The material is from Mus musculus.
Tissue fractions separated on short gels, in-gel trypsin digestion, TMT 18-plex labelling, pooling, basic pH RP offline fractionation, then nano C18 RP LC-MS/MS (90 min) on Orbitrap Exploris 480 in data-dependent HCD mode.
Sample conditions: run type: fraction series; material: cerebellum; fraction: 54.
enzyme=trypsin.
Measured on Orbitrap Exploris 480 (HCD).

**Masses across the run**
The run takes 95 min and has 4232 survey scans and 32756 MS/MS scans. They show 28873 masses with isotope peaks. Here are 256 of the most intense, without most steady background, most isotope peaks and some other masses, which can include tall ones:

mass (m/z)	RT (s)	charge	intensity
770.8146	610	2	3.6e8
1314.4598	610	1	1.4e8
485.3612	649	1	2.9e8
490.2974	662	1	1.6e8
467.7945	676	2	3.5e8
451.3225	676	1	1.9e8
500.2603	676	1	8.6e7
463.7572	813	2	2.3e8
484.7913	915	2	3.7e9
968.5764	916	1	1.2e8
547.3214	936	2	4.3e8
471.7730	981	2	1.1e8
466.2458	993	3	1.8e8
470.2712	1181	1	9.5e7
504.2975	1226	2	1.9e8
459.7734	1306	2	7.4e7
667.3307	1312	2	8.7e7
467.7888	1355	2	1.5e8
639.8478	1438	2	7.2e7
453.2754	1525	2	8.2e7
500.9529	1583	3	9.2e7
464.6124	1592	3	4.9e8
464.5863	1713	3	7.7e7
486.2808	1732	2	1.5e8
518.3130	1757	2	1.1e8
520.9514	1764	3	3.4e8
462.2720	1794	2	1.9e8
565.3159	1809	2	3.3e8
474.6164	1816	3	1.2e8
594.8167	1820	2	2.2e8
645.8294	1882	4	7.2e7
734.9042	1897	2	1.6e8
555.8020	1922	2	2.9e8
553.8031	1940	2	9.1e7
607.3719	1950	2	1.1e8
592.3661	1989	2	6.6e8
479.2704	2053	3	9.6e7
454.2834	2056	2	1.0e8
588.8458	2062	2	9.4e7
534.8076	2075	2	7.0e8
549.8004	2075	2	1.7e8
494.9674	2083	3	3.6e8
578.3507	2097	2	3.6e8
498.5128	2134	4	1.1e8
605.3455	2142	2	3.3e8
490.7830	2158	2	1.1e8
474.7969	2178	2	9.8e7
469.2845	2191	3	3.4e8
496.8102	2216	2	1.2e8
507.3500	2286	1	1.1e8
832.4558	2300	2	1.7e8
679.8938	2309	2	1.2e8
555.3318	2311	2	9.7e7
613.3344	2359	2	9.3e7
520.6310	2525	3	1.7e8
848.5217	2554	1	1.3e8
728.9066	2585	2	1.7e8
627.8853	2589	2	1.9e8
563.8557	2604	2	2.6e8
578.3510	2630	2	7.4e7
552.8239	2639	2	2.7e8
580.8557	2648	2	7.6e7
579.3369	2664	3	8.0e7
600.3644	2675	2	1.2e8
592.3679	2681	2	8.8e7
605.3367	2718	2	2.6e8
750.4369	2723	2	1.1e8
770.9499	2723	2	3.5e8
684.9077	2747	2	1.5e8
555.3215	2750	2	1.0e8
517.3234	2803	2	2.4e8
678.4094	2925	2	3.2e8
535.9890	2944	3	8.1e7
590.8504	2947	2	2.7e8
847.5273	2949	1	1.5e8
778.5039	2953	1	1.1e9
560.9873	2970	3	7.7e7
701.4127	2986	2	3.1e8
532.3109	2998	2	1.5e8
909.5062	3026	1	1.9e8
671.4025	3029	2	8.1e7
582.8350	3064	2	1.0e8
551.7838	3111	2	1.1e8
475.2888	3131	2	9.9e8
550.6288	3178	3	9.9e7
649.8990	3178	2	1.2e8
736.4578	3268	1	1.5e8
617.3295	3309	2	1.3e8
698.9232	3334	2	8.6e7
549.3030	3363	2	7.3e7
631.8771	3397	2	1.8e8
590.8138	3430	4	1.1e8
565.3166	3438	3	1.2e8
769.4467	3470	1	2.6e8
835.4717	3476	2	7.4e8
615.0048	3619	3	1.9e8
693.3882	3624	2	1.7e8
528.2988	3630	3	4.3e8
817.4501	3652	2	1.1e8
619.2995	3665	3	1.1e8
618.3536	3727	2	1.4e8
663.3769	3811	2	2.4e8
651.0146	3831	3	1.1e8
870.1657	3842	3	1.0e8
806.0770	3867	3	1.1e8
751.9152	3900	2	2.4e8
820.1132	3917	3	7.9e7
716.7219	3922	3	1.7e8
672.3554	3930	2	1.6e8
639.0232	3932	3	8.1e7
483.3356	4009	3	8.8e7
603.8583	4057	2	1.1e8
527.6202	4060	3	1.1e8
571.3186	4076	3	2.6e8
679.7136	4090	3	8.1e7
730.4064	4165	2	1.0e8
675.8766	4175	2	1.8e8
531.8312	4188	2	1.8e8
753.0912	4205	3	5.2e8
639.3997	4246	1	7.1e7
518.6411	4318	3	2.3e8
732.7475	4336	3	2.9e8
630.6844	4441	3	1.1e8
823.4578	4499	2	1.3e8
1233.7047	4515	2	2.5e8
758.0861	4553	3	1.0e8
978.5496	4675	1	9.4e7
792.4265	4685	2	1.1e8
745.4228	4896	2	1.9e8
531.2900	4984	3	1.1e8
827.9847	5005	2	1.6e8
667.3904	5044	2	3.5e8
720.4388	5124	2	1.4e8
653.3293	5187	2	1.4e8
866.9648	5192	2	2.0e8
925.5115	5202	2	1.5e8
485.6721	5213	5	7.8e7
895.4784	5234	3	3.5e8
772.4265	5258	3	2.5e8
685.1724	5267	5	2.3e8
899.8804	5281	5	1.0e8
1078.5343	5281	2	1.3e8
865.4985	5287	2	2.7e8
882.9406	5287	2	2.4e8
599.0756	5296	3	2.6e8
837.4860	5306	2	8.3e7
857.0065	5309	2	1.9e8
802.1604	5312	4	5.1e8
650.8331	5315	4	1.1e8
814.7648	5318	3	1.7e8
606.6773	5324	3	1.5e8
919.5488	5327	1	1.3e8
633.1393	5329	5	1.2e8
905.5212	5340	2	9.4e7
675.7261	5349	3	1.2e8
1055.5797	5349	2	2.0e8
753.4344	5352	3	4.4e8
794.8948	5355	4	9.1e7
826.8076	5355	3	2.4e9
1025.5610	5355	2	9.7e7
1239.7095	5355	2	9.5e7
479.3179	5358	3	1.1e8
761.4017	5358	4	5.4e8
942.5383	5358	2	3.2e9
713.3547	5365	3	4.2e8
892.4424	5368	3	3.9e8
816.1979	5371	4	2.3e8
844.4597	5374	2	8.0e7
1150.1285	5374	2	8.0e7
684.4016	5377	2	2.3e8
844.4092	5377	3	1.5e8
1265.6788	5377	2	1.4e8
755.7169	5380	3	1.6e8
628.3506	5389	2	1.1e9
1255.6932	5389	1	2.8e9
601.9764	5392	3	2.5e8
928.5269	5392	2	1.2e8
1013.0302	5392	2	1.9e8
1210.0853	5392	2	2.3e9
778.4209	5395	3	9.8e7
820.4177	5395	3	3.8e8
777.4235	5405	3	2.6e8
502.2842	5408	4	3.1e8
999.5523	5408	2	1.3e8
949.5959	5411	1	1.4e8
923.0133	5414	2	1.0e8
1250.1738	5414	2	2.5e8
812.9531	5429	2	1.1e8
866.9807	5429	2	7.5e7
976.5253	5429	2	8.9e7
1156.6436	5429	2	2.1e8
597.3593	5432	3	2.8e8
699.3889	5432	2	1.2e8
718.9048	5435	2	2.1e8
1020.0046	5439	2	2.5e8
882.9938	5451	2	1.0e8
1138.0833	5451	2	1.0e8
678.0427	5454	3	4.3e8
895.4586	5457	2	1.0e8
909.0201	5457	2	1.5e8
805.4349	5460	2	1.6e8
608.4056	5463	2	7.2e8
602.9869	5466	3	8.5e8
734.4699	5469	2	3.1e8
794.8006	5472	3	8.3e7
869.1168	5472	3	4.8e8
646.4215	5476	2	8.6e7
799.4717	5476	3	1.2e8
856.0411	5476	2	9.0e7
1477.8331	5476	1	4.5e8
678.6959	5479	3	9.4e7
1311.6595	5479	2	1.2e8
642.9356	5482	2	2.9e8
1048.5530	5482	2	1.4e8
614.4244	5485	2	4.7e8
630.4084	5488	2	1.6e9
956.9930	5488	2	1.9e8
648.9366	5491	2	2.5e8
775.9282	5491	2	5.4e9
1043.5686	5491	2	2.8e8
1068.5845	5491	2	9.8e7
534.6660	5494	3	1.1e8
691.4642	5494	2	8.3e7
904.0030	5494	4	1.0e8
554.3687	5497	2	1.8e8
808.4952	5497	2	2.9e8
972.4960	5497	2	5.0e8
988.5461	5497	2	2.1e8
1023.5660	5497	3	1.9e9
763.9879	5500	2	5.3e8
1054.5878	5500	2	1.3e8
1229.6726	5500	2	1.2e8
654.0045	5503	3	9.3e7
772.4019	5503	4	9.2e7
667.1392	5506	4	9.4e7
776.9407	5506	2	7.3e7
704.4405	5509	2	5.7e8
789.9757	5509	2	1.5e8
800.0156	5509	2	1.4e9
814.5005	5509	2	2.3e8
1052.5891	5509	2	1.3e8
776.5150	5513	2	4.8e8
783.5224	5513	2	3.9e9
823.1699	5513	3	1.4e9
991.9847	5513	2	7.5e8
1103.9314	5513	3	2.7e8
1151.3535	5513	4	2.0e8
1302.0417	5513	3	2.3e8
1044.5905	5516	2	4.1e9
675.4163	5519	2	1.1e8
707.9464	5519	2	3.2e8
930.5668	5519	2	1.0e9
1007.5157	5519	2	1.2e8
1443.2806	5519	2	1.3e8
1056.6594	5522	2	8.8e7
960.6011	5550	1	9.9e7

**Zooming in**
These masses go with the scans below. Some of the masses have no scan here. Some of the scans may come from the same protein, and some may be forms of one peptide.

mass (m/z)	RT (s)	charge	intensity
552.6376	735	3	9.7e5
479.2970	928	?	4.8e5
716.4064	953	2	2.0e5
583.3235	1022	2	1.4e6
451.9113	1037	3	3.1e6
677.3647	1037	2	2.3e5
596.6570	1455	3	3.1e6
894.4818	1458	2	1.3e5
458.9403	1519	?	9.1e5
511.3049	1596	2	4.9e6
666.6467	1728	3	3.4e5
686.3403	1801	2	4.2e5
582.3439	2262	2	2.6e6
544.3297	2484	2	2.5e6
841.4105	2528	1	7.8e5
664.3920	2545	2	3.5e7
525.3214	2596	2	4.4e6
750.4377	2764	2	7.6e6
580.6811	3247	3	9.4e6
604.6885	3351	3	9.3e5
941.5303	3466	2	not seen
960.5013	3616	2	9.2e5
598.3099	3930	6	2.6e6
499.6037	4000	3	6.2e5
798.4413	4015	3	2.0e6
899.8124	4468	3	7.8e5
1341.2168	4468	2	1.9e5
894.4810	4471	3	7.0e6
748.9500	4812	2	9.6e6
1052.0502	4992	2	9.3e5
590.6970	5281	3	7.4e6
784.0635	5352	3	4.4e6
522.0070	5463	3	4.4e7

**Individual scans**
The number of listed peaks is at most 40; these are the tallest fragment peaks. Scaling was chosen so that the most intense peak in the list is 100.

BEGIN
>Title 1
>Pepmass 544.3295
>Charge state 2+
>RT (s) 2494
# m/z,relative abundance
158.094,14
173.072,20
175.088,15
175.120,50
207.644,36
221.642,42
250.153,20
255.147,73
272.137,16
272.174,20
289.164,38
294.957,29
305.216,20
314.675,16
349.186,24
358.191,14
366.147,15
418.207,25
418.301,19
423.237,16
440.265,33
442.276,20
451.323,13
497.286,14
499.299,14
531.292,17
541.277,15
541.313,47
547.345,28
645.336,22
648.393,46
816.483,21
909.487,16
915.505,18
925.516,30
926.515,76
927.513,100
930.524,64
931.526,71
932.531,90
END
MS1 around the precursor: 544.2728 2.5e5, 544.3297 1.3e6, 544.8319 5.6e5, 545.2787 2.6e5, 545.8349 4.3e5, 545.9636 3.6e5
Annotated peaks: 158.094 -> y1-NH3, 175.120 -> y1, 255.147 -> y2-NH3, 272.174 -> y2, 305.216 -> tag ion, 418.301 -> b1, 423.237 -> y4-NH3, 440.265 -> y4, 541.313 -> y5, 547.345 -> b2, 648.393 -> b3, 816.483 -> b5
Best hit: [+304.2071]-IETPAPR (fairly confident, 85%); else [+304.2071]-LETPAPR (doubtful, 15%)
The sequence fits with Ile and with Leu.
From: Rhotekin (Rtkn, Q8C6B2) (or a close relative)

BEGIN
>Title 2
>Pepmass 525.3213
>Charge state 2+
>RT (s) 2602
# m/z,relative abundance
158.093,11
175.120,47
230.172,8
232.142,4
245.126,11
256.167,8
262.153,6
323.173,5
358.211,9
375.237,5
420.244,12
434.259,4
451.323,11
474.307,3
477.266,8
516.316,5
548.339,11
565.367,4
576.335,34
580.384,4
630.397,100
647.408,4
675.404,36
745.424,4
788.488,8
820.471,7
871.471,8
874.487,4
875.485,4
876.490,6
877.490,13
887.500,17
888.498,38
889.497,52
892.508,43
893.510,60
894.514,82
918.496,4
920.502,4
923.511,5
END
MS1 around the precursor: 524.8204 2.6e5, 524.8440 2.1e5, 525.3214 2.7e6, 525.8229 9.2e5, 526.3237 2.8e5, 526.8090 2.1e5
Annotated peaks: 158.093 -> y1-NH3, 175.120 -> y1, 245.126 -> y2-NH3, 256.167 -> internal GVV, 262.153 -> y2, 358.211 -> y3-NH3, 375.237 -> y3, 420.244 -> b1, 474.307 -> y4, 477.266 -> b2, 516.316 -> parent-H2O++, 548.339 -> a3, 576.335 -> b3, 630.397 -> y6, 647.408 -> a4, 675.404 -> b4, 788.488 -> b5
Best hit: [+304.2071]-DGVVLSR (confident, 99%)
From: Tetraspanin-18 (Tspan18, Q80WR1)

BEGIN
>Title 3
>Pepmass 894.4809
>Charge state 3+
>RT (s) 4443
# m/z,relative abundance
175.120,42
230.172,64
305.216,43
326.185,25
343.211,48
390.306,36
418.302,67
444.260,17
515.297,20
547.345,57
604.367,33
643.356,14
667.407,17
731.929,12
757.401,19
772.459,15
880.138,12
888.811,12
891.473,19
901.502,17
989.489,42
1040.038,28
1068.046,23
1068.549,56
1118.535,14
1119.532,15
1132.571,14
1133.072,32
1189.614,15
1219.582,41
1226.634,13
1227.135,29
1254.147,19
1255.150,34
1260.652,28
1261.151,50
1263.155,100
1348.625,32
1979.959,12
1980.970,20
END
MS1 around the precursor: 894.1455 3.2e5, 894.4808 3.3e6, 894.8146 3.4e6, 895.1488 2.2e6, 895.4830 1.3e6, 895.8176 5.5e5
Annotated peaks: 175.120 -> y1, 305.216 -> tag ion, 326.185 -> y3-NH3, 343.211 -> y3, 390.306 -> a1, 418.302 -> b1, 444.260 -> y4, 515.297 -> y5, 547.345 -> b2, 604.367 -> b3, 643.356 -> y6, 667.407 -> b7++, 731.929 -> b8++, 757.401 -> y7, 772.459 -> b5, 888.811 -> parent-NH3+++, 901.502 -> b6, 989.489 -> y9, 1068.046 -> y17++, 1068.549 -> y17++ M+1, 1118.535 -> y10, 1119.532 -> y10 M+1, 1132.571 -> y18++, 1133.072 -> y18++ M+1, 1219.582 -> y11, 1348.625 -> y12
Best hit: [+304.2071]-IEGPAEK[+304.2071]ETETMNQATPAR (confident, 99%)
From: Isoform 2 of Calcium-dependent secretion activator 2 (Cadps2, Q8BYR5-2) (or a close relative)

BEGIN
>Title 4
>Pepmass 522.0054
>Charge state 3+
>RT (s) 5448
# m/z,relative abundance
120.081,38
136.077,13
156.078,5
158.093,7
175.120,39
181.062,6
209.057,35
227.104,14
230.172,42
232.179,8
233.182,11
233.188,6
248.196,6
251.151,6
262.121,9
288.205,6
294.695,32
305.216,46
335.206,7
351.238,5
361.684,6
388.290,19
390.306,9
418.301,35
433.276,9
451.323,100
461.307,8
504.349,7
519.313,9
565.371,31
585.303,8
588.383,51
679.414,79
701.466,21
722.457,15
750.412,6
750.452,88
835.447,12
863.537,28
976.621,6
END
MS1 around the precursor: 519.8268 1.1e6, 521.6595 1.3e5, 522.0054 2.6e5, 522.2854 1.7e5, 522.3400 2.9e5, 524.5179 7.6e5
Annotated peaks: 120.081 -> imm F, 251.151 -> internal IH, 262.121 -> internal FN, 294.695 -> y2++, 305.216 -> tag ion, 351.238 -> y3++, 390.306 -> a1, 418.301 -> b1, 451.323 -> y1, 565.371 -> b2, 588.383 -> y2, 679.414 -> b3, 701.466 -> y3, 722.457 -> a4, 750.452 -> b4, 863.537 -> b5, 976.621 -> b6
Best hit: [+304.2071]-LFNAIIHK[+304.2071] (confident, 99%)
From: Dystonin (Dst, Q91ZU6)

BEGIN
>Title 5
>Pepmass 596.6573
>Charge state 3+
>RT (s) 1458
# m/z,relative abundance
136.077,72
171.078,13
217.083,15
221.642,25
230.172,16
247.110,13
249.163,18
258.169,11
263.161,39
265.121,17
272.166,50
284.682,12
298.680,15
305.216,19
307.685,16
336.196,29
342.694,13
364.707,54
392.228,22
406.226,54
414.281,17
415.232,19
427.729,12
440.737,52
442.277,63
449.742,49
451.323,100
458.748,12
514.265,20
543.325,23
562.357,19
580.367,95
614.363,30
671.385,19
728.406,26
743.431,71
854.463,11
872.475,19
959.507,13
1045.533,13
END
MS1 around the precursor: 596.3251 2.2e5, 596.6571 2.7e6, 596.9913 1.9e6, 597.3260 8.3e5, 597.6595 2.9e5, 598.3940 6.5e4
Annotated peaks: 136.077 -> imm Y, 217.083 -> internal SE, 221.642 -> b1++, 263.161 -> b2-H2O++, 272.166 -> b2++, 298.680 -> b3-H2O++, 305.216 -> tag ion, 307.685 -> b3++, 336.196 -> b4++, 364.707 -> b5++, 406.226 -> b6-H2O++, 414.281 -> a1, 415.232 -> b6++, 442.277 -> b1, 449.742 -> b7-H2O++, 451.323 -> y1, 458.748 -> b7++, 514.265 -> b8-H2O++, 543.325 -> b2, 562.357 -> y2-H2O, 580.367 -> y2, 614.363 -> b3, 671.385 -> b4, 728.406 -> b5, 743.431 -> y3, 854.463 -> y4-H2O, 872.475 -> y4, 959.507 -> y5, 1045.533 -> b8
Best hit: [+304.2071]-HTAGGTSEYEK[+304.2071] (confident, 99%)
From: Rho guanine nucleotide exchange factor 11 (Arhgef11, Q68FM7)

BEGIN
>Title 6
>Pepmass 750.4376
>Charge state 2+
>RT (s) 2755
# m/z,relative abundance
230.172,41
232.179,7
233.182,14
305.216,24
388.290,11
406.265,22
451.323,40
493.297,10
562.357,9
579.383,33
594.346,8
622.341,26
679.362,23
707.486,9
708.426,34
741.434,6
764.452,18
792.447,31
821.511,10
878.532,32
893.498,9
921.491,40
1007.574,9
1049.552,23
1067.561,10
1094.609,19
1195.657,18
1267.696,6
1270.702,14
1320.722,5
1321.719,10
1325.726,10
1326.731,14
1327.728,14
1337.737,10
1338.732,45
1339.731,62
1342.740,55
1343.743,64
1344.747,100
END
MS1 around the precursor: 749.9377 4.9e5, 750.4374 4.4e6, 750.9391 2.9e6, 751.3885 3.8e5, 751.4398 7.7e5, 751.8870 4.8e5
Annotated peaks: 305.216 -> tag ion, 406.265 -> b1, 451.323 -> y1, 493.297 -> b2, 562.357 -> y2-NH3, 579.383 -> y2, 594.346 -> a3, 622.341 -> b3, 679.362 -> b4, 708.426 -> y3, 741.434 -> parent-H2O++, 764.452 -> a5, 792.447 -> b5, 821.511 -> y4, 878.532 -> y5, 893.498 -> a6, 921.491 -> b6, 1007.574 -> y6, 1049.552 -> b7, 1094.609 -> y7
Best hit: [+304.2071]-TSEGLEQK[+304.2071] (confident, 99%)
From: Band 4.1-like protein 3 (Epb41l3, Q9WV92)

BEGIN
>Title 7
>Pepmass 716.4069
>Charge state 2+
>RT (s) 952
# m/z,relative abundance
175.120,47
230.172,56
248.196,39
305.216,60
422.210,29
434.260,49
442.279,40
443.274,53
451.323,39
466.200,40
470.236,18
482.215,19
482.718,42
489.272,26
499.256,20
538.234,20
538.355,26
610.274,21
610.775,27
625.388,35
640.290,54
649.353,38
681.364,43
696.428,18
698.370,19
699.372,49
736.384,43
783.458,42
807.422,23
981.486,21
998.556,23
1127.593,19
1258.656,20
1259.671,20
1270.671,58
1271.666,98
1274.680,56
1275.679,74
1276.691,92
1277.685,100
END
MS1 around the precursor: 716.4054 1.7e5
Annotated peaks: 305.216 -> tag ion, 434.260 -> b1, 451.323 -> y1, 538.355 -> y2, 625.388 -> y3, 649.353 -> b3, 696.428 -> y4, 736.384 -> b4, 783.458 -> y5, 807.422 -> b5, 981.486 -> b7, 998.556 -> y7
Best hit: [+304.2071]-ESQSASSK[+304.2071] (confident, 99%)
From: MBT domain-containing protein 1 (Mbtd1, Q6P5G3)

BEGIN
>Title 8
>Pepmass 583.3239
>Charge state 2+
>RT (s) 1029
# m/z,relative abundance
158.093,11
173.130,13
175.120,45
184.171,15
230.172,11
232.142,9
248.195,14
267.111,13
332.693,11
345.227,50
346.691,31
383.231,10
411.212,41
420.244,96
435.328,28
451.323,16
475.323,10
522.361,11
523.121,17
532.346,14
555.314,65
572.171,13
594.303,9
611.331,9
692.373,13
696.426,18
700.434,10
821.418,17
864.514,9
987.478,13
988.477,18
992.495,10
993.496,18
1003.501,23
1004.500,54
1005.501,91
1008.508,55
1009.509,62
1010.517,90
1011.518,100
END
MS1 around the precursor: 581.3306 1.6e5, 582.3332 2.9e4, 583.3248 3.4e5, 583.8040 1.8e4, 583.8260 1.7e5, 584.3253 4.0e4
Annotated peaks: 158.093 -> y1-NH3, 175.120 -> y1, 232.142 -> y2, 345.227 -> y3, 411.212 -> b4++, 555.314 -> b2, 594.303 -> y5-NH3, 611.331 -> y5, 692.373 -> b3, 821.418 -> b4
Best hit: [+304.2071]-SYHEIGR (confident, 99%)
From: Electrogenic sodium bicarbonate cotransporter 1 (Slc4a4, O88343)

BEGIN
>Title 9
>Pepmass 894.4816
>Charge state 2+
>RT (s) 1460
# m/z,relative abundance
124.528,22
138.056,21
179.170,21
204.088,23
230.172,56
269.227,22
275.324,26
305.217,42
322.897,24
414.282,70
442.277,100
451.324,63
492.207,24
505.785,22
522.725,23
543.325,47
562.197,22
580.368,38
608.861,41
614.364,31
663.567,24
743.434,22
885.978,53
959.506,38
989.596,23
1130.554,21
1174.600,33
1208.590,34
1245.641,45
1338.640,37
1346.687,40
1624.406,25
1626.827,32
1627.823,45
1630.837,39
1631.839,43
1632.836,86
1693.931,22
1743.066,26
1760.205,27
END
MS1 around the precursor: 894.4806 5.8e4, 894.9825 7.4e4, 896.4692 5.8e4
The same neutral mass as scan 5, in a different charge state and at about the same time. Recurring here: scan 5's b1, b2, b3, y1, y2, y3 and y5.
Annotated peaks: 305.217 -> tag ion, 414.282 -> a1, 442.277 -> b1, 451.324 -> y1, 543.325 -> b2, 580.368 -> y2, 614.364 -> b3, 743.434 -> y3, 959.506 -> y5, 1174.600 -> y8, 1208.590 -> b9, 1245.641 -> y9, 1346.687 -> y10
Best hit: [+304.2071]-HTAGGTSEYEK[+304.2071] (confident, 99%)
From: Rho guanine nucleotide exchange factor 11 (Arhgef11, Q68FM7)

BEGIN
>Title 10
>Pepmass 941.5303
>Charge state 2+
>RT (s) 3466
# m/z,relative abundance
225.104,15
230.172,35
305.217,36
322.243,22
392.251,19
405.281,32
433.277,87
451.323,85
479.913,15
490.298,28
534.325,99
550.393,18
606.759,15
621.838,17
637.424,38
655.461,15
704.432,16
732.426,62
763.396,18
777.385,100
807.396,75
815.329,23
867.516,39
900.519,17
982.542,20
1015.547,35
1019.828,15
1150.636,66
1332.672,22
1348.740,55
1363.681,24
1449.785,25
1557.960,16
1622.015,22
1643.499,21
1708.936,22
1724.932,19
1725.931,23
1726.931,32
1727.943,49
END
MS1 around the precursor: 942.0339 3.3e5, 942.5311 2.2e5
Annotated peaks: 305.217 -> tag ion, 405.281 -> a1, 433.277 -> b1, 451.323 -> y1, 534.325 -> b2, 550.393 -> y2, 637.424 -> y3, 704.432 -> a4, 732.426 -> b4, 867.516 -> y5, 900.519 -> b6, 982.542 -> y6, 1015.547 -> b7, 1150.636 -> y8, 1332.672 -> b10, 1348.740 -> y10, 1449.785 -> y11
Best hit: [+304.2071]-QTPTPADTESVK[+304.2071] (confident, 99%)
From: Dystonin (Dst, Q91ZU6)

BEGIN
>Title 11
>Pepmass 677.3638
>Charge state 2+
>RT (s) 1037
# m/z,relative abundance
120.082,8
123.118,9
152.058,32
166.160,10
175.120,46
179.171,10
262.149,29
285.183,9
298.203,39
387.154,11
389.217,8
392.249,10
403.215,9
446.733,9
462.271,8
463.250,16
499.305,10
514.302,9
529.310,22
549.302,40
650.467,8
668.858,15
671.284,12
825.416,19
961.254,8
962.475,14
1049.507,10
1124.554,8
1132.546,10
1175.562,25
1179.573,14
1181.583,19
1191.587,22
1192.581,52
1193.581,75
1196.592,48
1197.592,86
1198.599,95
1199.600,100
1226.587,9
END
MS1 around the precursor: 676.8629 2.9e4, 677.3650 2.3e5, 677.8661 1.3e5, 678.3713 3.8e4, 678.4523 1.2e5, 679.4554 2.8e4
Annotated peaks: 120.082 -> imm F, 175.120 -> y1, 392.249 -> b1, 403.215 -> b4++, 446.733 -> b5++, 462.271 -> y4, 529.310 -> b2, 549.302 -> y5, 825.416 -> y7, 962.475 -> y8
Best hit: [+304.2071]-SHFESSTVR (confident, 98%)
From: Band 4.1-like protein 3 (Epb41l3, Q9WV92)

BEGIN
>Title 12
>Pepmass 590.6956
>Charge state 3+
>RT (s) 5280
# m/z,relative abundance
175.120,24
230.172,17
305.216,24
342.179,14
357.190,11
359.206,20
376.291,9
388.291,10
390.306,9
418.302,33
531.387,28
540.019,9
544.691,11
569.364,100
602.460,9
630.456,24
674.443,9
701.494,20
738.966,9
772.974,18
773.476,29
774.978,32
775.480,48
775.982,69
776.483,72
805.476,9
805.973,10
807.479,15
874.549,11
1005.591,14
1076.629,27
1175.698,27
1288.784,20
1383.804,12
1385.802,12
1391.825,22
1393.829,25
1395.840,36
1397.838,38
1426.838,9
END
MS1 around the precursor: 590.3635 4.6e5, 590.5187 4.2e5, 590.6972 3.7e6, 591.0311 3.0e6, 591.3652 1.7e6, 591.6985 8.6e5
Annotated peaks: 175.120 -> y1, 305.216 -> tag ion, 342.179 -> y3-NH3, 359.206 -> y3, 390.306 -> a1, 418.302 -> b1, 531.387 -> b2, 569.364 -> parent-CH4SO+++, 602.460 -> a3, 630.456 -> b3, 701.494 -> b4, 1005.591 -> y6-CH4SO, 1076.629 -> y7-CH4SO, 1175.698 -> y8-CH4SO, 1288.784 -> y9-CH4SO
Best hit: [+304.2071]-LIVAM[+15.9949]MK[+304.2071]PSR (leaning, 65%); else [+304.2071]-LIVAMM[+15.9949]K[+304.2071]PSR (doubtful, 30%)
Positional isomers that this scan does not fully resolve.
From: Annexin A5 (Anxa5, P48036)

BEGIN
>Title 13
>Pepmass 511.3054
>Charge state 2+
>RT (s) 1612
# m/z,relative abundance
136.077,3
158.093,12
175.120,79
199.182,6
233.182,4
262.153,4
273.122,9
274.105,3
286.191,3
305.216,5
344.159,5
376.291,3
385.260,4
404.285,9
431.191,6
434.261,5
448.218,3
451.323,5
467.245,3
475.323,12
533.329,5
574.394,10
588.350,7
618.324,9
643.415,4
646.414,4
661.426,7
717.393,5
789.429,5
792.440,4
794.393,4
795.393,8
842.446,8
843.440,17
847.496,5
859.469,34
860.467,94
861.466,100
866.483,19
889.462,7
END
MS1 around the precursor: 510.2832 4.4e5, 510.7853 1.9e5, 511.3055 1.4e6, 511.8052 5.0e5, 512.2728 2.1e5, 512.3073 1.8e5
Annotated peaks: 158.093 -> y1-NH3, 175.120 -> y1, 273.122 -> y2-NH3, 274.105 -> internal SAD, 305.216 -> tag ion, 344.159 -> y3-NH3, 376.291 -> a1, 404.285 -> b1, 431.191 -> y4-NH3, 448.218 -> y4, 475.323 -> b2, 574.394 -> b3, 618.324 -> y6, 643.415 -> b4-H2O, 661.426 -> b4, 847.496 -> b6
Best hit: [+304.2071]-VAVSADR (confident, 99%)
From: Laminin subunit alpha-1 (Lama1, P19137)

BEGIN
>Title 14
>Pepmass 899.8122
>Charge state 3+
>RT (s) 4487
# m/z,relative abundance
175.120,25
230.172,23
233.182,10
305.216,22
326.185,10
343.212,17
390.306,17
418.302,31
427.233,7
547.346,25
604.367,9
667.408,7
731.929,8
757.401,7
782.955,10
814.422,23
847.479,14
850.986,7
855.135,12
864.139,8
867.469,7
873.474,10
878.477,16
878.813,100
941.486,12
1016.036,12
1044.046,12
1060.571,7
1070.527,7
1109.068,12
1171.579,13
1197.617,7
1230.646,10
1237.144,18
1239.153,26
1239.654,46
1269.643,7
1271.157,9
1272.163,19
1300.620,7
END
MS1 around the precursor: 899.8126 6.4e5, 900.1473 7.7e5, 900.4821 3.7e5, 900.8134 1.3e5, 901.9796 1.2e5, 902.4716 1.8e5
Compared with scan 3, this peptide measures about 15.99 Da heavier. The peaks in common include that scan's b1, b2, b3, b7++, b8++, y1, y3 and y7.
Annotated peaks: 175.120 -> y1, 305.216 -> tag ion, 326.185 -> y3-NH3, 343.212 -> y3, 390.306 -> a1, 418.302 -> b1, 427.233 -> y4-NH3, 547.346 -> b2, 604.367 -> b3, 667.408 -> b7++, 731.929 -> b8++, 757.401 -> y7, 878.477 -> parent-CH4SO+++, 941.486 -> y9-CH4SO, 1070.527 -> y10-CH4SO, 1171.579 -> y11-CH4SO, 1300.620 -> y12-CH4SO
Best hit: [+304.2071]-IEGPAEK[+304.2071]ETETM[+15.9949]NQATPAR (fairly confident, 90%)
From: Isoform 2 of Calcium-dependent secretion activator 2 (Cadps2, Q8BYR5-2) (or a close relative)

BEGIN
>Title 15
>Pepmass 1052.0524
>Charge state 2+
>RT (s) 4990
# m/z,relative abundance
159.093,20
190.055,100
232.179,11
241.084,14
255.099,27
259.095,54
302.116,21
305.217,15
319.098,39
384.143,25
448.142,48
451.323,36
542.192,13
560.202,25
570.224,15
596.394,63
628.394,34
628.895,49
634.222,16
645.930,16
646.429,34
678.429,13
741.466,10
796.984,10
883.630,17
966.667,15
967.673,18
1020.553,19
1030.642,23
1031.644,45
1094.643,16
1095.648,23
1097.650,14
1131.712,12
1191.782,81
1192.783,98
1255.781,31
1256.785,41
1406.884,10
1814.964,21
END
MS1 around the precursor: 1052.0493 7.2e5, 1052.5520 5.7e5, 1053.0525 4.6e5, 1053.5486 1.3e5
Annotated peaks: 159.093 -> imm W, 190.055 -> b1, 255.099 -> b2-CH4SO, 305.217 -> tag ion, 319.098 -> b2, 384.143 -> b3-CH4SO, 448.142 -> b3, 451.323 -> y1, 560.202 -> internal EEWD, 570.224 -> b4-CH4SO, 596.394 -> y5-CH4SO++, 628.394 -> y5++, 628.895 -> y5++ M+1, 634.222 -> b4, 883.630 -> y2, 966.667 -> y3-CH4SO, 967.673 -> y3-CH4SO M+1, 1191.782 -> y5-CH4SO, 1192.783 -> y5-CH4SO M+1, 1255.781 -> y5, 1256.785 -> y5 M+1
Best hit: [+42.0106]-M[+15.9949]EEWDVPQM[+15.9949]K[+304.2071]K[+304.2071] (confident, 99%)
From: Guanine nucleotide-binding protein G(I)/G(S)/G(O) subunit gamma-13 (Gng13, Q9JMF3)

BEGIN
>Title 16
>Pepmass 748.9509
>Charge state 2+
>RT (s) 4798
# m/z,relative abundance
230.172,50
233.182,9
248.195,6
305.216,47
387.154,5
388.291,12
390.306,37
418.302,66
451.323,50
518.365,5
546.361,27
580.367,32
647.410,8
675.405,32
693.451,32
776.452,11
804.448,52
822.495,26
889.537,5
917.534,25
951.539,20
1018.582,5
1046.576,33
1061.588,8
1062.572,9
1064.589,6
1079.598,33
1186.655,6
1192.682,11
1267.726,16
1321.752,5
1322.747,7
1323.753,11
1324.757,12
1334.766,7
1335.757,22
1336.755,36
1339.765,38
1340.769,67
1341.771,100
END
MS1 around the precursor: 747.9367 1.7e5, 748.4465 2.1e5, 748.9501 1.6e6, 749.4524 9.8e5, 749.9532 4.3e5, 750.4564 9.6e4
Annotated peaks: 305.216 -> tag ion, 387.154 -> internal QEE, 390.306 -> a1, 418.302 -> b1, 451.323 -> y1, 518.365 -> a2, 546.361 -> b2, 580.367 -> y2, 647.410 -> a3, 675.405 -> b3, 693.451 -> y3, 776.452 -> a4, 804.448 -> b4, 822.495 -> y4, 889.537 -> a5, 917.534 -> b5, 951.539 -> y5, 1018.582 -> a6, 1046.576 -> b6, 1061.588 -> y6-H2O, 1062.572 -> y6-NH3, 1079.598 -> y6
Best hit: [+304.2071]-LQEELEK[+304.2071] (tentative, 55%); else [+304.2071]-IQEELEK[+304.2071] (doubtful, 35%)
The sequence fits with Ile and with Leu.
From: Dystonin (Dst, Q91ZU6) (or a close relative)

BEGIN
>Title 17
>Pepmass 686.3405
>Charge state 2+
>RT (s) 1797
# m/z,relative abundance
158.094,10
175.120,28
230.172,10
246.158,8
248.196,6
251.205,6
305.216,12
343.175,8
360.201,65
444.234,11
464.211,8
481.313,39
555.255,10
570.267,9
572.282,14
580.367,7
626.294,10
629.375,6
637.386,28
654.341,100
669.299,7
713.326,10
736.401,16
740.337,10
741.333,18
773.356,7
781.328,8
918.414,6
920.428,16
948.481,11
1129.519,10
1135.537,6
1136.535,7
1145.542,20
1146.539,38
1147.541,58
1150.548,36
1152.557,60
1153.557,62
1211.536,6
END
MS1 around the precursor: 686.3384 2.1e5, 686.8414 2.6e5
Annotated peaks: 158.094 -> y1-NH3, 175.120 -> y1, 246.158 -> y2, 305.216 -> tag ion, 343.175 -> y3-NH3, 360.201 -> y3, 555.255 -> y5-NH3, 572.282 -> y5, 654.341 -> parent-CH4SO++, 669.299 -> y6-NH3, 736.401 -> b4-CH4SO, 773.356 -> y7, 920.428 -> y8, 948.481 -> b6-CH4SO
Best hit: [+304.2071]-M[+15.9949]FSNPDNAR (confident, 99%)
From: a variant or close relative of Electrogenic sodium bicarbonate cotransporter 1 (Slc4a4, O88343)

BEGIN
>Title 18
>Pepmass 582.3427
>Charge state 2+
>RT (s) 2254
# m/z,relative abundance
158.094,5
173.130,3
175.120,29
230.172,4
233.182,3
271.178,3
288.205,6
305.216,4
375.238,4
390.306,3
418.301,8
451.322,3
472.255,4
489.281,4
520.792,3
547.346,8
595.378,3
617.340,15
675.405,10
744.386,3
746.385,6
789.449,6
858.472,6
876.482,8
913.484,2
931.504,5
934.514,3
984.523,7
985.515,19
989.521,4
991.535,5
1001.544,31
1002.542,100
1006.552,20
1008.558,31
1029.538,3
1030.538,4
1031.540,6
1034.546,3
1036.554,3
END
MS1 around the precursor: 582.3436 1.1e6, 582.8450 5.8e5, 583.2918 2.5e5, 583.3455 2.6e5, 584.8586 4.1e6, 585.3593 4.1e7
Annotated peaks: 158.094 -> y1-NH3, 175.120 -> y1, 271.178 -> y2-NH3, 288.205 -> y2, 305.216 -> tag ion, 375.238 -> y3, 390.306 -> a1, 418.301 -> b1, 472.255 -> y4-NH3, 489.281 -> y4, 547.346 -> b2, 617.340 -> y5, 675.405 -> b3, 746.385 -> y6, 789.449 -> b4, 858.472 -> b5-H2O, 876.482 -> b5
Best hit: [+304.2071]-LEQNSIR (confident, 99%)
From: Slit homolog 2 protein (Slit2, Q9R1B9)

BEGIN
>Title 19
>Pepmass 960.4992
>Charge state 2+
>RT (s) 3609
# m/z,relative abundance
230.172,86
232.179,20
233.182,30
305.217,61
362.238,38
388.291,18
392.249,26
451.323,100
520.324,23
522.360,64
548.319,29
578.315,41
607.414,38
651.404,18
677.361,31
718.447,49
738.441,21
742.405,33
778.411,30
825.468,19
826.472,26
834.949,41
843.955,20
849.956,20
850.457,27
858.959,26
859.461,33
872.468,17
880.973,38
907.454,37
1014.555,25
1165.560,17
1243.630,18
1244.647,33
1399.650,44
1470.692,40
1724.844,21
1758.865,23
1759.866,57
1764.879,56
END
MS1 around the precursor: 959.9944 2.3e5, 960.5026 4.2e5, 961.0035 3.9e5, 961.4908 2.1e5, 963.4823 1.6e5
Annotated peaks: 305.217 -> tag ion, 362.238 -> b1, 451.323 -> y1, 520.324 -> a2, 522.360 -> y2, 548.319 -> b2, 651.404 -> y3, 677.361 -> b3, 738.441 -> y4, 778.411 -> b4, 825.468 -> y5, 907.454 -> b5
Best hit: [+304.2071]-GWETESTSSEAK[+304.2071] (confident, 99%)
From: Ubiquitin carboxyl-terminal hydrolase 54 (Usp54, Q8BL06)

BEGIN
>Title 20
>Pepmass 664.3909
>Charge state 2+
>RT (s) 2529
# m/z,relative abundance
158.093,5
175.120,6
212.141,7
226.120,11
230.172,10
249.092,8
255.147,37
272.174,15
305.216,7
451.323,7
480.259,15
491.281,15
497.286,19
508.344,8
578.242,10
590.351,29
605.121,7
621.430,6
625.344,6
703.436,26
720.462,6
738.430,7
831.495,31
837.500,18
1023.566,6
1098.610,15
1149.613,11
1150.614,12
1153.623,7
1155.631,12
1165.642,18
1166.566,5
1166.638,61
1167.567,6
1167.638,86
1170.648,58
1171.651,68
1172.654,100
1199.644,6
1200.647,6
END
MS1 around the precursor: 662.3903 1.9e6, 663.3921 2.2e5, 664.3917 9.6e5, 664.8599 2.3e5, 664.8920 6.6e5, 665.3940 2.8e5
Annotated peaks: 158.093 -> y1-NH3, 175.120 -> y1, 255.147 -> y2-NH3, 272.174 -> y2, 305.216 -> tag ion, 480.259 -> y4-NH3, 491.281 -> b2, 497.286 -> y4, 590.351 -> b3, 625.344 -> y5, 703.436 -> b4, 738.430 -> y6, 831.495 -> b5, 837.500 -> y7
Best hit: [+304.2071]-GEVLQPQPR (confident, 99%)
From: Catechol O-methyltransferase domain-containing protein 1 (Comtd1, Q8BIG7)

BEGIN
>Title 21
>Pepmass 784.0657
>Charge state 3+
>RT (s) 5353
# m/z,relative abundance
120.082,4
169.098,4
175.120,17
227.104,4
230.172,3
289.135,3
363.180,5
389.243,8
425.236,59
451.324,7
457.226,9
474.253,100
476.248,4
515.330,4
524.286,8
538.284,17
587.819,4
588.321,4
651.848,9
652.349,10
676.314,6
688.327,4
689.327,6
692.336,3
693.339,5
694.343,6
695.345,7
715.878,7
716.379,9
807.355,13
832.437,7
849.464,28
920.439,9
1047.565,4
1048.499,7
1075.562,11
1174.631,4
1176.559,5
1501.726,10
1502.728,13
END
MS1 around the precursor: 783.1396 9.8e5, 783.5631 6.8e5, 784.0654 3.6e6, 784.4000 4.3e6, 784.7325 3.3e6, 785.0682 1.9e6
Annotated peaks: 169.098 -> internal PA, 175.120 -> y1, 227.104 -> internal PE, 289.135 -> y2-NH3, 425.236 -> b5++, 457.226 -> y4-NH3, 474.253 -> y4, 515.330 -> b2-NH3, 538.284 -> b7++, 587.819 -> b8++, 588.321 -> b8++ M+1, 651.848 -> b9++, 652.349 -> b9++ M+1, 676.314 -> y6, 715.878 -> b10++, 716.379 -> b10++ M+1, 807.355 -> y7, 832.437 -> b5-NH3, 849.464 -> b5, 920.439 -> y8, 1047.565 -> a7, 1048.499 -> y9, 1075.562 -> b7, 1174.631 -> b8, 1176.559 -> y10, 1501.726 -> y13, 1502.728 -> y13 M+1
Best hit: [+304.2071]-RAMADPEVQQIMSDPAMR (confident, 99%)
From: Stress-induced-phosphoprotein 1 (Stip1, Q60864)

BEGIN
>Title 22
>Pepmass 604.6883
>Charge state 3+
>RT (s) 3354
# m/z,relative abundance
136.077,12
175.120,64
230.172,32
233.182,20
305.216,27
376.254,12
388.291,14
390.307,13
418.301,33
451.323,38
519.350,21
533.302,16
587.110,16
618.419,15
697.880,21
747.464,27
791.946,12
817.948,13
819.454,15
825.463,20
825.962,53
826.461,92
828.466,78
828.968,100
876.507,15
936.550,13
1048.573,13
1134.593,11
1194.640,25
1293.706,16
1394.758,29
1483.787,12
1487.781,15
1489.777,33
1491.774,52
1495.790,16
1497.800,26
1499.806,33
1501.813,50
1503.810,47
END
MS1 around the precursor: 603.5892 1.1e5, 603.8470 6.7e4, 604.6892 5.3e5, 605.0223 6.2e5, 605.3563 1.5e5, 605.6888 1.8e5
Annotated peaks: 175.120 -> y1, 305.216 -> tag ion, 390.307 -> a1, 418.301 -> b1, 519.350 -> b2, 533.302 -> y6++, 618.419 -> b3, 697.880 -> y9++, 747.464 -> b4, 876.507 -> b5, 936.550 -> y5, 1048.573 -> y6-NH3, 1134.593 -> b7, 1194.640 -> y7, 1293.706 -> y8, 1394.758 -> y9
Best hit: [+304.2071]-LTVEEEEAK[+304.2071]R (confident, 99%)
From: Sodium/calcium exchanger 3 (Slc8a3, S4R2P9)

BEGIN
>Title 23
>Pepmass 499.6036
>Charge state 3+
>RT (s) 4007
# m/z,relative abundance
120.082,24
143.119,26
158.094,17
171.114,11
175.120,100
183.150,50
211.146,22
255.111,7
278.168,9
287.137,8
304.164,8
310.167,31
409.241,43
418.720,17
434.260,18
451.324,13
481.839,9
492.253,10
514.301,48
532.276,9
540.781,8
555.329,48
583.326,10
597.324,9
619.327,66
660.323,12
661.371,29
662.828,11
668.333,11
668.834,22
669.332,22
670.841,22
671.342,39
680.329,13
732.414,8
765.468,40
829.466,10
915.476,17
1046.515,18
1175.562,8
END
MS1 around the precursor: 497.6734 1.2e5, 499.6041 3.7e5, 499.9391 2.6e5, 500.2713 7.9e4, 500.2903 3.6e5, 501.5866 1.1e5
Annotated peaks: 120.082 -> imm F, 158.094 -> y1-NH3, 175.120 -> y1, 183.150 -> internal PL-CO, 211.146 -> internal PL, 287.137 -> y2-NH3, 304.164 -> y2, 409.241 -> y6++, 418.720 -> b4++, 434.260 -> b1, 492.253 -> b5++, 514.301 -> y4, 532.276 -> y8++, 540.781 -> b6++, 597.324 -> b7++, 661.371 -> y5, 680.329 -> b3, 915.476 -> y7-NH3, 1046.515 -> y8-NH3
Best hit: [+304.2071]-EMDRFPLER (confident, 99%)
From: [F-actin]-monooxygenase MICAL2 (Mical2, Q8BML1)

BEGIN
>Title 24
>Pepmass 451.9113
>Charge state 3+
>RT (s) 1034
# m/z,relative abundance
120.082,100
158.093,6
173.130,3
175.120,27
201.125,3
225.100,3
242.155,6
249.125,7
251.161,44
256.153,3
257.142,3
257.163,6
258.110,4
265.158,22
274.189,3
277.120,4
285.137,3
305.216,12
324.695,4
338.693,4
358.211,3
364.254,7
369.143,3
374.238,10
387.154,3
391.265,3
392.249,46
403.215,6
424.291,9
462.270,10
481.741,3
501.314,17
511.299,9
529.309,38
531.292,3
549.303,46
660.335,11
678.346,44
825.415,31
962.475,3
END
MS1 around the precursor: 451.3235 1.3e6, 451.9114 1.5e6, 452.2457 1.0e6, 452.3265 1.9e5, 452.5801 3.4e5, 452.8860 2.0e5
Same neutral mass as scan 11, at another charge and at about the same time. Shared peaks include that scan's b1, b2, b4++, y1, y4, y5, y7 and y8.
Annotated peaks: 120.082 -> imm F, 158.093 -> y1-NH3, 173.130 -> internal TV-CO, 175.120 -> y1, 201.125 -> internal TV, 249.125 -> internal FE-CO, 256.153 -> b2-H2O++, 257.142 -> internal HF-CO, 257.163 -> y2-NH3, 265.158 -> b2++, 274.189 -> y2, 277.120 -> internal FE, 285.137 -> internal HF, 305.216 -> tag ion, 338.693 -> b3++, 358.211 -> y3-NH3, 364.254 -> a1, 392.249 -> b1, 403.215 -> b4++, 462.270 -> y4, 481.741 -> y8++, 501.314 -> a2, 511.299 -> b2-H2O, 529.309 -> b2, 531.292 -> y5-H2O, 549.303 -> y5, 660.335 -> y6-H2O, 678.346 -> y6, 825.415 -> y7, 962.475 -> y8
Best hit: [+304.2071]-SHFESSTVR (confident, 99%)
From: Band 4.1-like protein 3 (Epb41l3, Q9WV92)

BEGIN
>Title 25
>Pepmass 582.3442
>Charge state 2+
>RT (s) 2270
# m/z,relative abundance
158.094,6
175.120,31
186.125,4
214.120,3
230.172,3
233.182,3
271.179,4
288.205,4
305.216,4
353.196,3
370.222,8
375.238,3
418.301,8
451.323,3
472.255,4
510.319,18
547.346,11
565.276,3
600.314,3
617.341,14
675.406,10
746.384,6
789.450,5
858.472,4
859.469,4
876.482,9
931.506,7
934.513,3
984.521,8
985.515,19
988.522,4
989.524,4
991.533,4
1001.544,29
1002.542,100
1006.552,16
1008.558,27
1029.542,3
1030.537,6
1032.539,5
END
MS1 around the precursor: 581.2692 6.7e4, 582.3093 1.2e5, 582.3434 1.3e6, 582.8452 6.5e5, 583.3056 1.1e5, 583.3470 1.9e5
Same precursor as scan 18 and at about the same time. The peaks in common include that scan's b3, b4, b5, y1, y2, y3, y5 and y6.
Annotated peaks: 158.094 -> y1-NH3, 175.120 -> y1, 271.179 -> y2-NH3, 288.205 -> y2, 305.216 -> tag ion, 375.238 -> y3, 418.301 -> b1, 472.255 -> y4-NH3, 547.346 -> b2, 600.314 -> y5-NH3, 617.341 -> y5, 675.406 -> b3, 746.384 -> y6, 789.450 -> b4, 858.472 -> b5-H2O, 859.469 -> b5-H2O M+1, 876.482 -> b5
Best hit: [+304.2071]-LEQNSIR (confident, 99%)
From: Slit homolog 2 protein (Slit2, Q9R1B9)

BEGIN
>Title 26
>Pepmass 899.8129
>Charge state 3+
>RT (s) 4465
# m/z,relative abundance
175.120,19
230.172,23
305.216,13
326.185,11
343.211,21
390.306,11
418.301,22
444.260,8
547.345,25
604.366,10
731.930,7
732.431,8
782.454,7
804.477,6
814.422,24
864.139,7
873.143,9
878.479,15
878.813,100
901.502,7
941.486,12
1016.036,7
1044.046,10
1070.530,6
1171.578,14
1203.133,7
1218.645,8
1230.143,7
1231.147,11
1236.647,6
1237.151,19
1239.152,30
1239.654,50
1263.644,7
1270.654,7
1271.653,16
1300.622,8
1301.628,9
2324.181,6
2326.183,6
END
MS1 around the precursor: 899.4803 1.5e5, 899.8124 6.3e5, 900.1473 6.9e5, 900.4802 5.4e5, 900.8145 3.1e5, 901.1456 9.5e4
The same precursor as scan 14 and at about the same time. Shared peaks include that scan's b1, b2, b3, b8++, y1 and y3.
Annotated peaks: 175.120 -> y1, 305.216 -> tag ion, 326.185 -> y3-NH3, 343.211 -> y3, 390.306 -> a1, 418.301 -> b1, 444.260 -> y4, 547.345 -> b2, 604.366 -> b3, 731.930 -> b8++, 732.431 -> b8++ M+1, 782.454 -> b9++, 878.479 -> parent-CH4SO+++, 901.502 -> b6, 941.486 -> y9-CH4SO, 1070.530 -> y10-CH4SO, 1171.578 -> y11-CH4SO, 1300.622 -> y12-CH4SO, 1301.628 -> y12-CH4SO M+1
Best hit: [+304.2071]-IEGPAEK[+304.2071]ETETM[+15.9949]NQATPAR (confident, 99%)
From: Isoform 2 of Calcium-dependent secretion activator 2 (Cadps2, Q8BYR5-2) (or a close relative)

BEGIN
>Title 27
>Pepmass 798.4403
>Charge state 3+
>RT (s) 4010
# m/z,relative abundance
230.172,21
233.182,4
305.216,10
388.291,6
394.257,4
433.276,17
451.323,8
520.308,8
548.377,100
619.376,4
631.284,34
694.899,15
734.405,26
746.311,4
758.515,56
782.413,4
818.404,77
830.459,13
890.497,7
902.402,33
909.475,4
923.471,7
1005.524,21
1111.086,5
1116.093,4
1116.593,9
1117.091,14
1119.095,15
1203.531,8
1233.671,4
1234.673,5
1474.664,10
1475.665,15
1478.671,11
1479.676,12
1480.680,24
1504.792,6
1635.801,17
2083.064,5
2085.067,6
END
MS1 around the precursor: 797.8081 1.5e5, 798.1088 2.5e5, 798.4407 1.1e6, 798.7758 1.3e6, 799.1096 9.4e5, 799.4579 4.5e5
Annotated peaks: 305.216 -> tag ion, 433.276 -> b1, 451.323 -> y1, 520.308 -> b2, 548.377 -> y2, 619.376 -> b3, 694.899 -> y11++, 734.405 -> b4, 758.515 -> y4, 818.404 -> b14++, 830.459 -> y14++, 890.497 -> b6, 923.471 -> b16++, 1005.524 -> b7, 1635.801 -> b14
Best hit: [+304.2071]-QSVDGVDSGRGTGDPLPK[+304.2071] (confident, 99%)
From: Elongin-A (Eloa, Q8CB77)

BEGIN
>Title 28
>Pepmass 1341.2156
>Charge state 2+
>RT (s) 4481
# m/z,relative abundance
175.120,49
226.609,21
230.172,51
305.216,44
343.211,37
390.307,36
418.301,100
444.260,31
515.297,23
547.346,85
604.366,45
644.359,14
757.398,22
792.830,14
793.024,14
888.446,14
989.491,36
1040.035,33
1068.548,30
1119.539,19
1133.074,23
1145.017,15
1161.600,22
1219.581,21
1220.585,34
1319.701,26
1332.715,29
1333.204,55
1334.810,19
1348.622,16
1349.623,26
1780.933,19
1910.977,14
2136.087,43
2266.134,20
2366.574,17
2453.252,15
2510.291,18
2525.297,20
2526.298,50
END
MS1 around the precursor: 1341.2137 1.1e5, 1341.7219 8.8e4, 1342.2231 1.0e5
The same neutral mass as scan 3, at another charge. Recurring here: that scan's y1, y3, y4, y5, y7, y9, y11 and y12.
Annotated peaks: 175.120 -> y1, 305.216 -> tag ion, 343.211 -> y3, 390.307 -> a1, 418.301 -> b1, 444.260 -> y4, 515.297 -> y5, 547.346 -> b2, 604.366 -> b3, 757.398 -> y7, 888.446 -> y8, 989.491 -> y9, 1161.600 -> b16-NH3++, 1219.581 -> y11, 1348.622 -> y12, 1349.623 -> y12 M+1, 1780.933 -> y13
Best hit: [+304.2071]-IEGPAEK[+304.2071]ETETMNQATPAR (confident, 99%)
From: Isoform 2 of Calcium-dependent secretion activator 2 (Cadps2, Q8BYR5-2) (or a close relative)

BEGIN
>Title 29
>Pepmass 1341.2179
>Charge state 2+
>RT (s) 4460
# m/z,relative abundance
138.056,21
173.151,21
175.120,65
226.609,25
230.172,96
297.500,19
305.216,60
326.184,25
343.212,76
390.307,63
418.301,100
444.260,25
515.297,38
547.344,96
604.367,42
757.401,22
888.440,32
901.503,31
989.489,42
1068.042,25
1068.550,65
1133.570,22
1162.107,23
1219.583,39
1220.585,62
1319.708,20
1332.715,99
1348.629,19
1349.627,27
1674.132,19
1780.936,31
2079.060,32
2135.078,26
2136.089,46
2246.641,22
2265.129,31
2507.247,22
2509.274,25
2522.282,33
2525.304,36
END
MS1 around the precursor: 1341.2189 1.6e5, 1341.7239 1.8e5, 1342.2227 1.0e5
The same neutral mass as scan 3, in a different charge state and at about the same time. Recurring here: that scan's y3, y4, y5, y7, y9, y11, y12 and y17++.
Annotated peaks: 175.120 -> y1, 305.216 -> tag ion, 326.184 -> y3-NH3, 343.212 -> y3, 390.307 -> a1, 418.301 -> b1, 444.260 -> y4, 515.297 -> y5, 547.344 -> b2, 604.367 -> b3, 757.401 -> y7, 888.440 -> y8, 901.503 -> b6, 989.489 -> y9, 1068.042 -> y17++, 1219.583 -> y11, 1332.715 -> parent-NH3++, 1348.629 -> y12, 1349.627 -> y12 M+1, 1780.936 -> y13, 2135.078 -> y17, 2136.089 -> y17 M+1
Best hit: [+304.2071]-IEGPAEK[+304.2071]ETETMNQATPAR (confident, 99%)
From: Isoform 2 of Calcium-dependent secretion activator 2 (Cadps2, Q8BYR5-2) (or a close relative)

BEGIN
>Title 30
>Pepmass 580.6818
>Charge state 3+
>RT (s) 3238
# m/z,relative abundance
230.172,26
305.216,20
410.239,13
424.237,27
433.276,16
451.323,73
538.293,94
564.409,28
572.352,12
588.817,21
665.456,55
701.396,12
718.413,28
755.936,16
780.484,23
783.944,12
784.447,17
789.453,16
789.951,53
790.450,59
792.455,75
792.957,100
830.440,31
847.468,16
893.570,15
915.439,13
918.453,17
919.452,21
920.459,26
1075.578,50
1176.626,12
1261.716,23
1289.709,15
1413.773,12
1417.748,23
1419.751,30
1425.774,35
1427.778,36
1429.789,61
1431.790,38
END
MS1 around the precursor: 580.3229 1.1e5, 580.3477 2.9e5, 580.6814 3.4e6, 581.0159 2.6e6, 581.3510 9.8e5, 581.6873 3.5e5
Annotated peaks: 305.216 -> tag ion, 424.237 -> b4++, 433.276 -> b1, 451.323 -> y1, 538.293 -> b6++, 564.409 -> y2, 572.352 -> b2-NH3, 588.817 -> b7++, 665.456 -> y3, 701.396 -> b3-NH3, 780.484 -> y4, 830.440 -> b4-NH3, 847.468 -> b4, 893.570 -> y5, 1075.578 -> b6, 1176.626 -> b7, 1261.716 -> a8, 1289.709 -> b8
Best hit: [+304.2071]-QREEIDTLK[+304.2071] (confident, 99%)
From: Protein phosphatase 1 regulatory subunit 21 (Ppp1r21, Q3TDD9)

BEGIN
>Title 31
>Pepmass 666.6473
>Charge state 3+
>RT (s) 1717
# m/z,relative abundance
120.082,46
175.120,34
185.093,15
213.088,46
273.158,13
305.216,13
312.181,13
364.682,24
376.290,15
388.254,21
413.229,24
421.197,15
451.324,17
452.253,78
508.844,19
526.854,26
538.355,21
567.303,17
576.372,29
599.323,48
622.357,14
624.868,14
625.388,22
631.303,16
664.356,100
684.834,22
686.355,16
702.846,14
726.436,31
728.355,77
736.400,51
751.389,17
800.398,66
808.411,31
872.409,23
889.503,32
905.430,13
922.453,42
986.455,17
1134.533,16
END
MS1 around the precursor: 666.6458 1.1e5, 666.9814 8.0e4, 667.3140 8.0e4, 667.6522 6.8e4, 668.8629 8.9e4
Annotated peaks: 120.082 -> imm F, 175.120 -> y1, 185.093 -> internal SP, 213.088 -> internal PD, 305.216 -> tag ion, 312.181 -> y2, 364.682 -> y6++, 413.229 -> y3, 452.253 -> b1, 567.303 -> y5-CH4SO, 599.323 -> b2, 622.357 -> b3-CH4SO, 631.303 -> y5, 664.356 -> y6-CH4SO, 686.355 -> b3, 728.355 -> y6, 736.400 -> b4-CH4SO, 751.389 -> y7-CH4SO, 800.398 -> b4, 808.411 -> y8-CH4SO, 872.409 -> y8, 922.453 -> y9-CH4SO, 986.455 -> y9, 1134.533 -> y11-CH4SO
Best hit: [+304.2071]-M[+15.9949]FSNPDNGSPAM[+15.9949]THR (confident, 99%)
From: Electrogenic sodium bicarbonate cotransporter 1 (Slc4a4, O88343)

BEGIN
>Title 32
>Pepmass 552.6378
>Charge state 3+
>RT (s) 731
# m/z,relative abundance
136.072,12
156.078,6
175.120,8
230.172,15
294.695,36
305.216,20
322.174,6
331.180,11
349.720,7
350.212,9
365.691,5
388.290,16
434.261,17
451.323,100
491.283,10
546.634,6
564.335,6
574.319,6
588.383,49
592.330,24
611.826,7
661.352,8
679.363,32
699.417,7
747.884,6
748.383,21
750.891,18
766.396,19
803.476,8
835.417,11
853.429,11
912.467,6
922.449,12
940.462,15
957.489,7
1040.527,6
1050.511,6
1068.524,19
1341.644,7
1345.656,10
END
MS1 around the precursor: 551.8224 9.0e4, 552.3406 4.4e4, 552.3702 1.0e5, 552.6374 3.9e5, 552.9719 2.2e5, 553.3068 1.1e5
Annotated peaks: 294.695 -> y2++, 305.216 -> tag ion, 350.212 -> y3-NH3++, 434.261 -> b1, 451.323 -> y1, 491.283 -> b2, 546.634 -> parent-H2O+++, 564.335 -> a3, 574.319 -> b3-H2O, 588.383 -> y2, 592.330 -> b3, 611.826 -> y9++, 661.352 -> b4-H2O, 679.363 -> b4, 699.417 -> y3-NH3, 748.383 -> b5-H2O, 766.396 -> b5, 803.476 -> y4, 835.417 -> b6-H2O, 853.429 -> b6, 912.467 -> a7, 922.449 -> b7-H2O, 940.462 -> b7, 1040.527 -> a8, 1050.511 -> b8-H2O, 1068.524 -> b8
Best hit: [+304.2071]-EGTSSSSQHK[+304.2071] (confident, 99%)
From: Formin-1 (Fmn1, Q05860)

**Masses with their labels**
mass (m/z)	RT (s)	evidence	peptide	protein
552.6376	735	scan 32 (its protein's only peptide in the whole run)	[+304.2071]-EGTSSSSQHK[+304.2071]	Fmn1 (rests on one peptide)
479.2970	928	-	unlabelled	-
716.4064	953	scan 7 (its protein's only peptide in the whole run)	[+304.2071]-ESQSASSK[+304.2071]	Mbtd1 (rests on one peptide)
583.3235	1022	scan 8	[+304.2071]-SYHEIGR	Slc4a4
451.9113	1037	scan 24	[+304.2071]-SHFESSTVR	Epb41l3
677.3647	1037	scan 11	[+304.2071]-SHFESSTVR	Epb41l3
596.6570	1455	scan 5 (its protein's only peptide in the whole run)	[+304.2071]-HTAGGTSEYEK[+304.2071]	Arhgef11 (rests on one peptide)
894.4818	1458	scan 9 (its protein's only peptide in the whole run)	[+304.2071]-HTAGGTSEYEK[+304.2071]	Arhgef11 (rests on one peptide)
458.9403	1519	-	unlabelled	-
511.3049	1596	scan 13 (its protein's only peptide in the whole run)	[+304.2071]-VAVSADR	Lama1 (rests on one peptide)
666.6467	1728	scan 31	[+304.2071]-M[+15.9949]FSNPDNGSPAM[+15.9949]THR	Slc4a4
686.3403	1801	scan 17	[+304.2071]-M[+15.9949]FSNPDNAR	a variant or close relative of Slc4a4
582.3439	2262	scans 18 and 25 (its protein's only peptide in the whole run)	[+304.2071]-LEQNSIR	Slit2 (rests on one peptide)
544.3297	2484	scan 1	[+304.2071]-IETPAPR	Rtkn (or a close relative)
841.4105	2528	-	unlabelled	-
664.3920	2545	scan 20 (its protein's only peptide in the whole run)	[+304.2071]-GEVLQPQPR	Comtd1 (rests on one peptide)
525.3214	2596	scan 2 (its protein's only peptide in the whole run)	[+304.2071]-DGVVLSR	Tspan18 (rests on one peptide)
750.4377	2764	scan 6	[+304.2071]-TSEGLEQK[+304.2071]	Epb41l3
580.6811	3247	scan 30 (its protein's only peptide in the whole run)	[+304.2071]-QREEIDTLK[+304.2071]	Ppp1r21 (rests on one peptide)
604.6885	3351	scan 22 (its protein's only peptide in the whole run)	[+304.2071]-LTVEEEEAK[+304.2071]R	Slc8a3 (rests on one peptide)
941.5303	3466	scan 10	[+304.2071]-QTPTPADTESVK[+304.2071]	Dst
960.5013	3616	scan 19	[+304.2071]-GWETESTSSEAK[+304.2071]	Usp54
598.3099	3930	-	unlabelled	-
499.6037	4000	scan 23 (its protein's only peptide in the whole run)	[+304.2071]-EMDRFPLER	Mical2 (rests on one peptide)
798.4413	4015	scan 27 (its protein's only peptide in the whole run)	[+304.2071]-QSVDGVDSGRGTGDPLPK[+304.2071]	Eloa (rests on one peptide)
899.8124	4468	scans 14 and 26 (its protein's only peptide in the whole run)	[+304.2071]-IEGPAEK[+304.2071]ETETM[+15.9949]NQATPAR	Cadps2 (or a close relative) (rests on one peptide)
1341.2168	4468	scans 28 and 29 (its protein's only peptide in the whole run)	[+304.2071]-IEGPAEK[+304.2071]ETETMNQATPAR	Cadps2 (or a close relative) (rests on one peptide)
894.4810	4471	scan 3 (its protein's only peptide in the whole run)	[+304.2071]-IEGPAEK[+304.2071]ETETMNQATPAR	Cadps2 (or a close relative) (rests on one peptide)
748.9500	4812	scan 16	[+304.2071]-LQEELEK[+304.2071] (I or L uncertain)	Dst (or a close relative)
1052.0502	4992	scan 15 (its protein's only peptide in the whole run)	[+42.0106]-M[+15.9949]EEWDVPQM[+15.9949]K[+304.2071]K[+304.2071]	Gng13 (rests on one peptide)
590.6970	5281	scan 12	[+304.2071]-LIVAM[+15.9949]MK[+304.2071]PSR (site uncertain)	Anxa5
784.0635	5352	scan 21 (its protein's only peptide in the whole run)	[+304.2071]-RAMADPEVQQIMSDPAMR	Stip1 (rests on one peptide)
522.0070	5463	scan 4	[+304.2071]-LFNAIIHK[+304.2071]	Dst

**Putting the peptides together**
- Scans 4, 10 and 16: 3 peptides of Dystonin (Dst, Q91ZU6). These scans cover residues 185-192, 3847-3853 and 4472-4483 of its 7393 residues. 1 of the peptides could also come from a close relative.
- Scans 6, 11 and 24: 2 peptides of Band 4.1-like protein 3 (Epb41l3, Q9WV92). These scans cover residues 778-794 of its 929 residues.
- Scans 8, 17 and 31: 3 peptides of Electrogenic sodium bicarbonate cotransporter 1 (Slc4a4, O88343) or of its close relatives.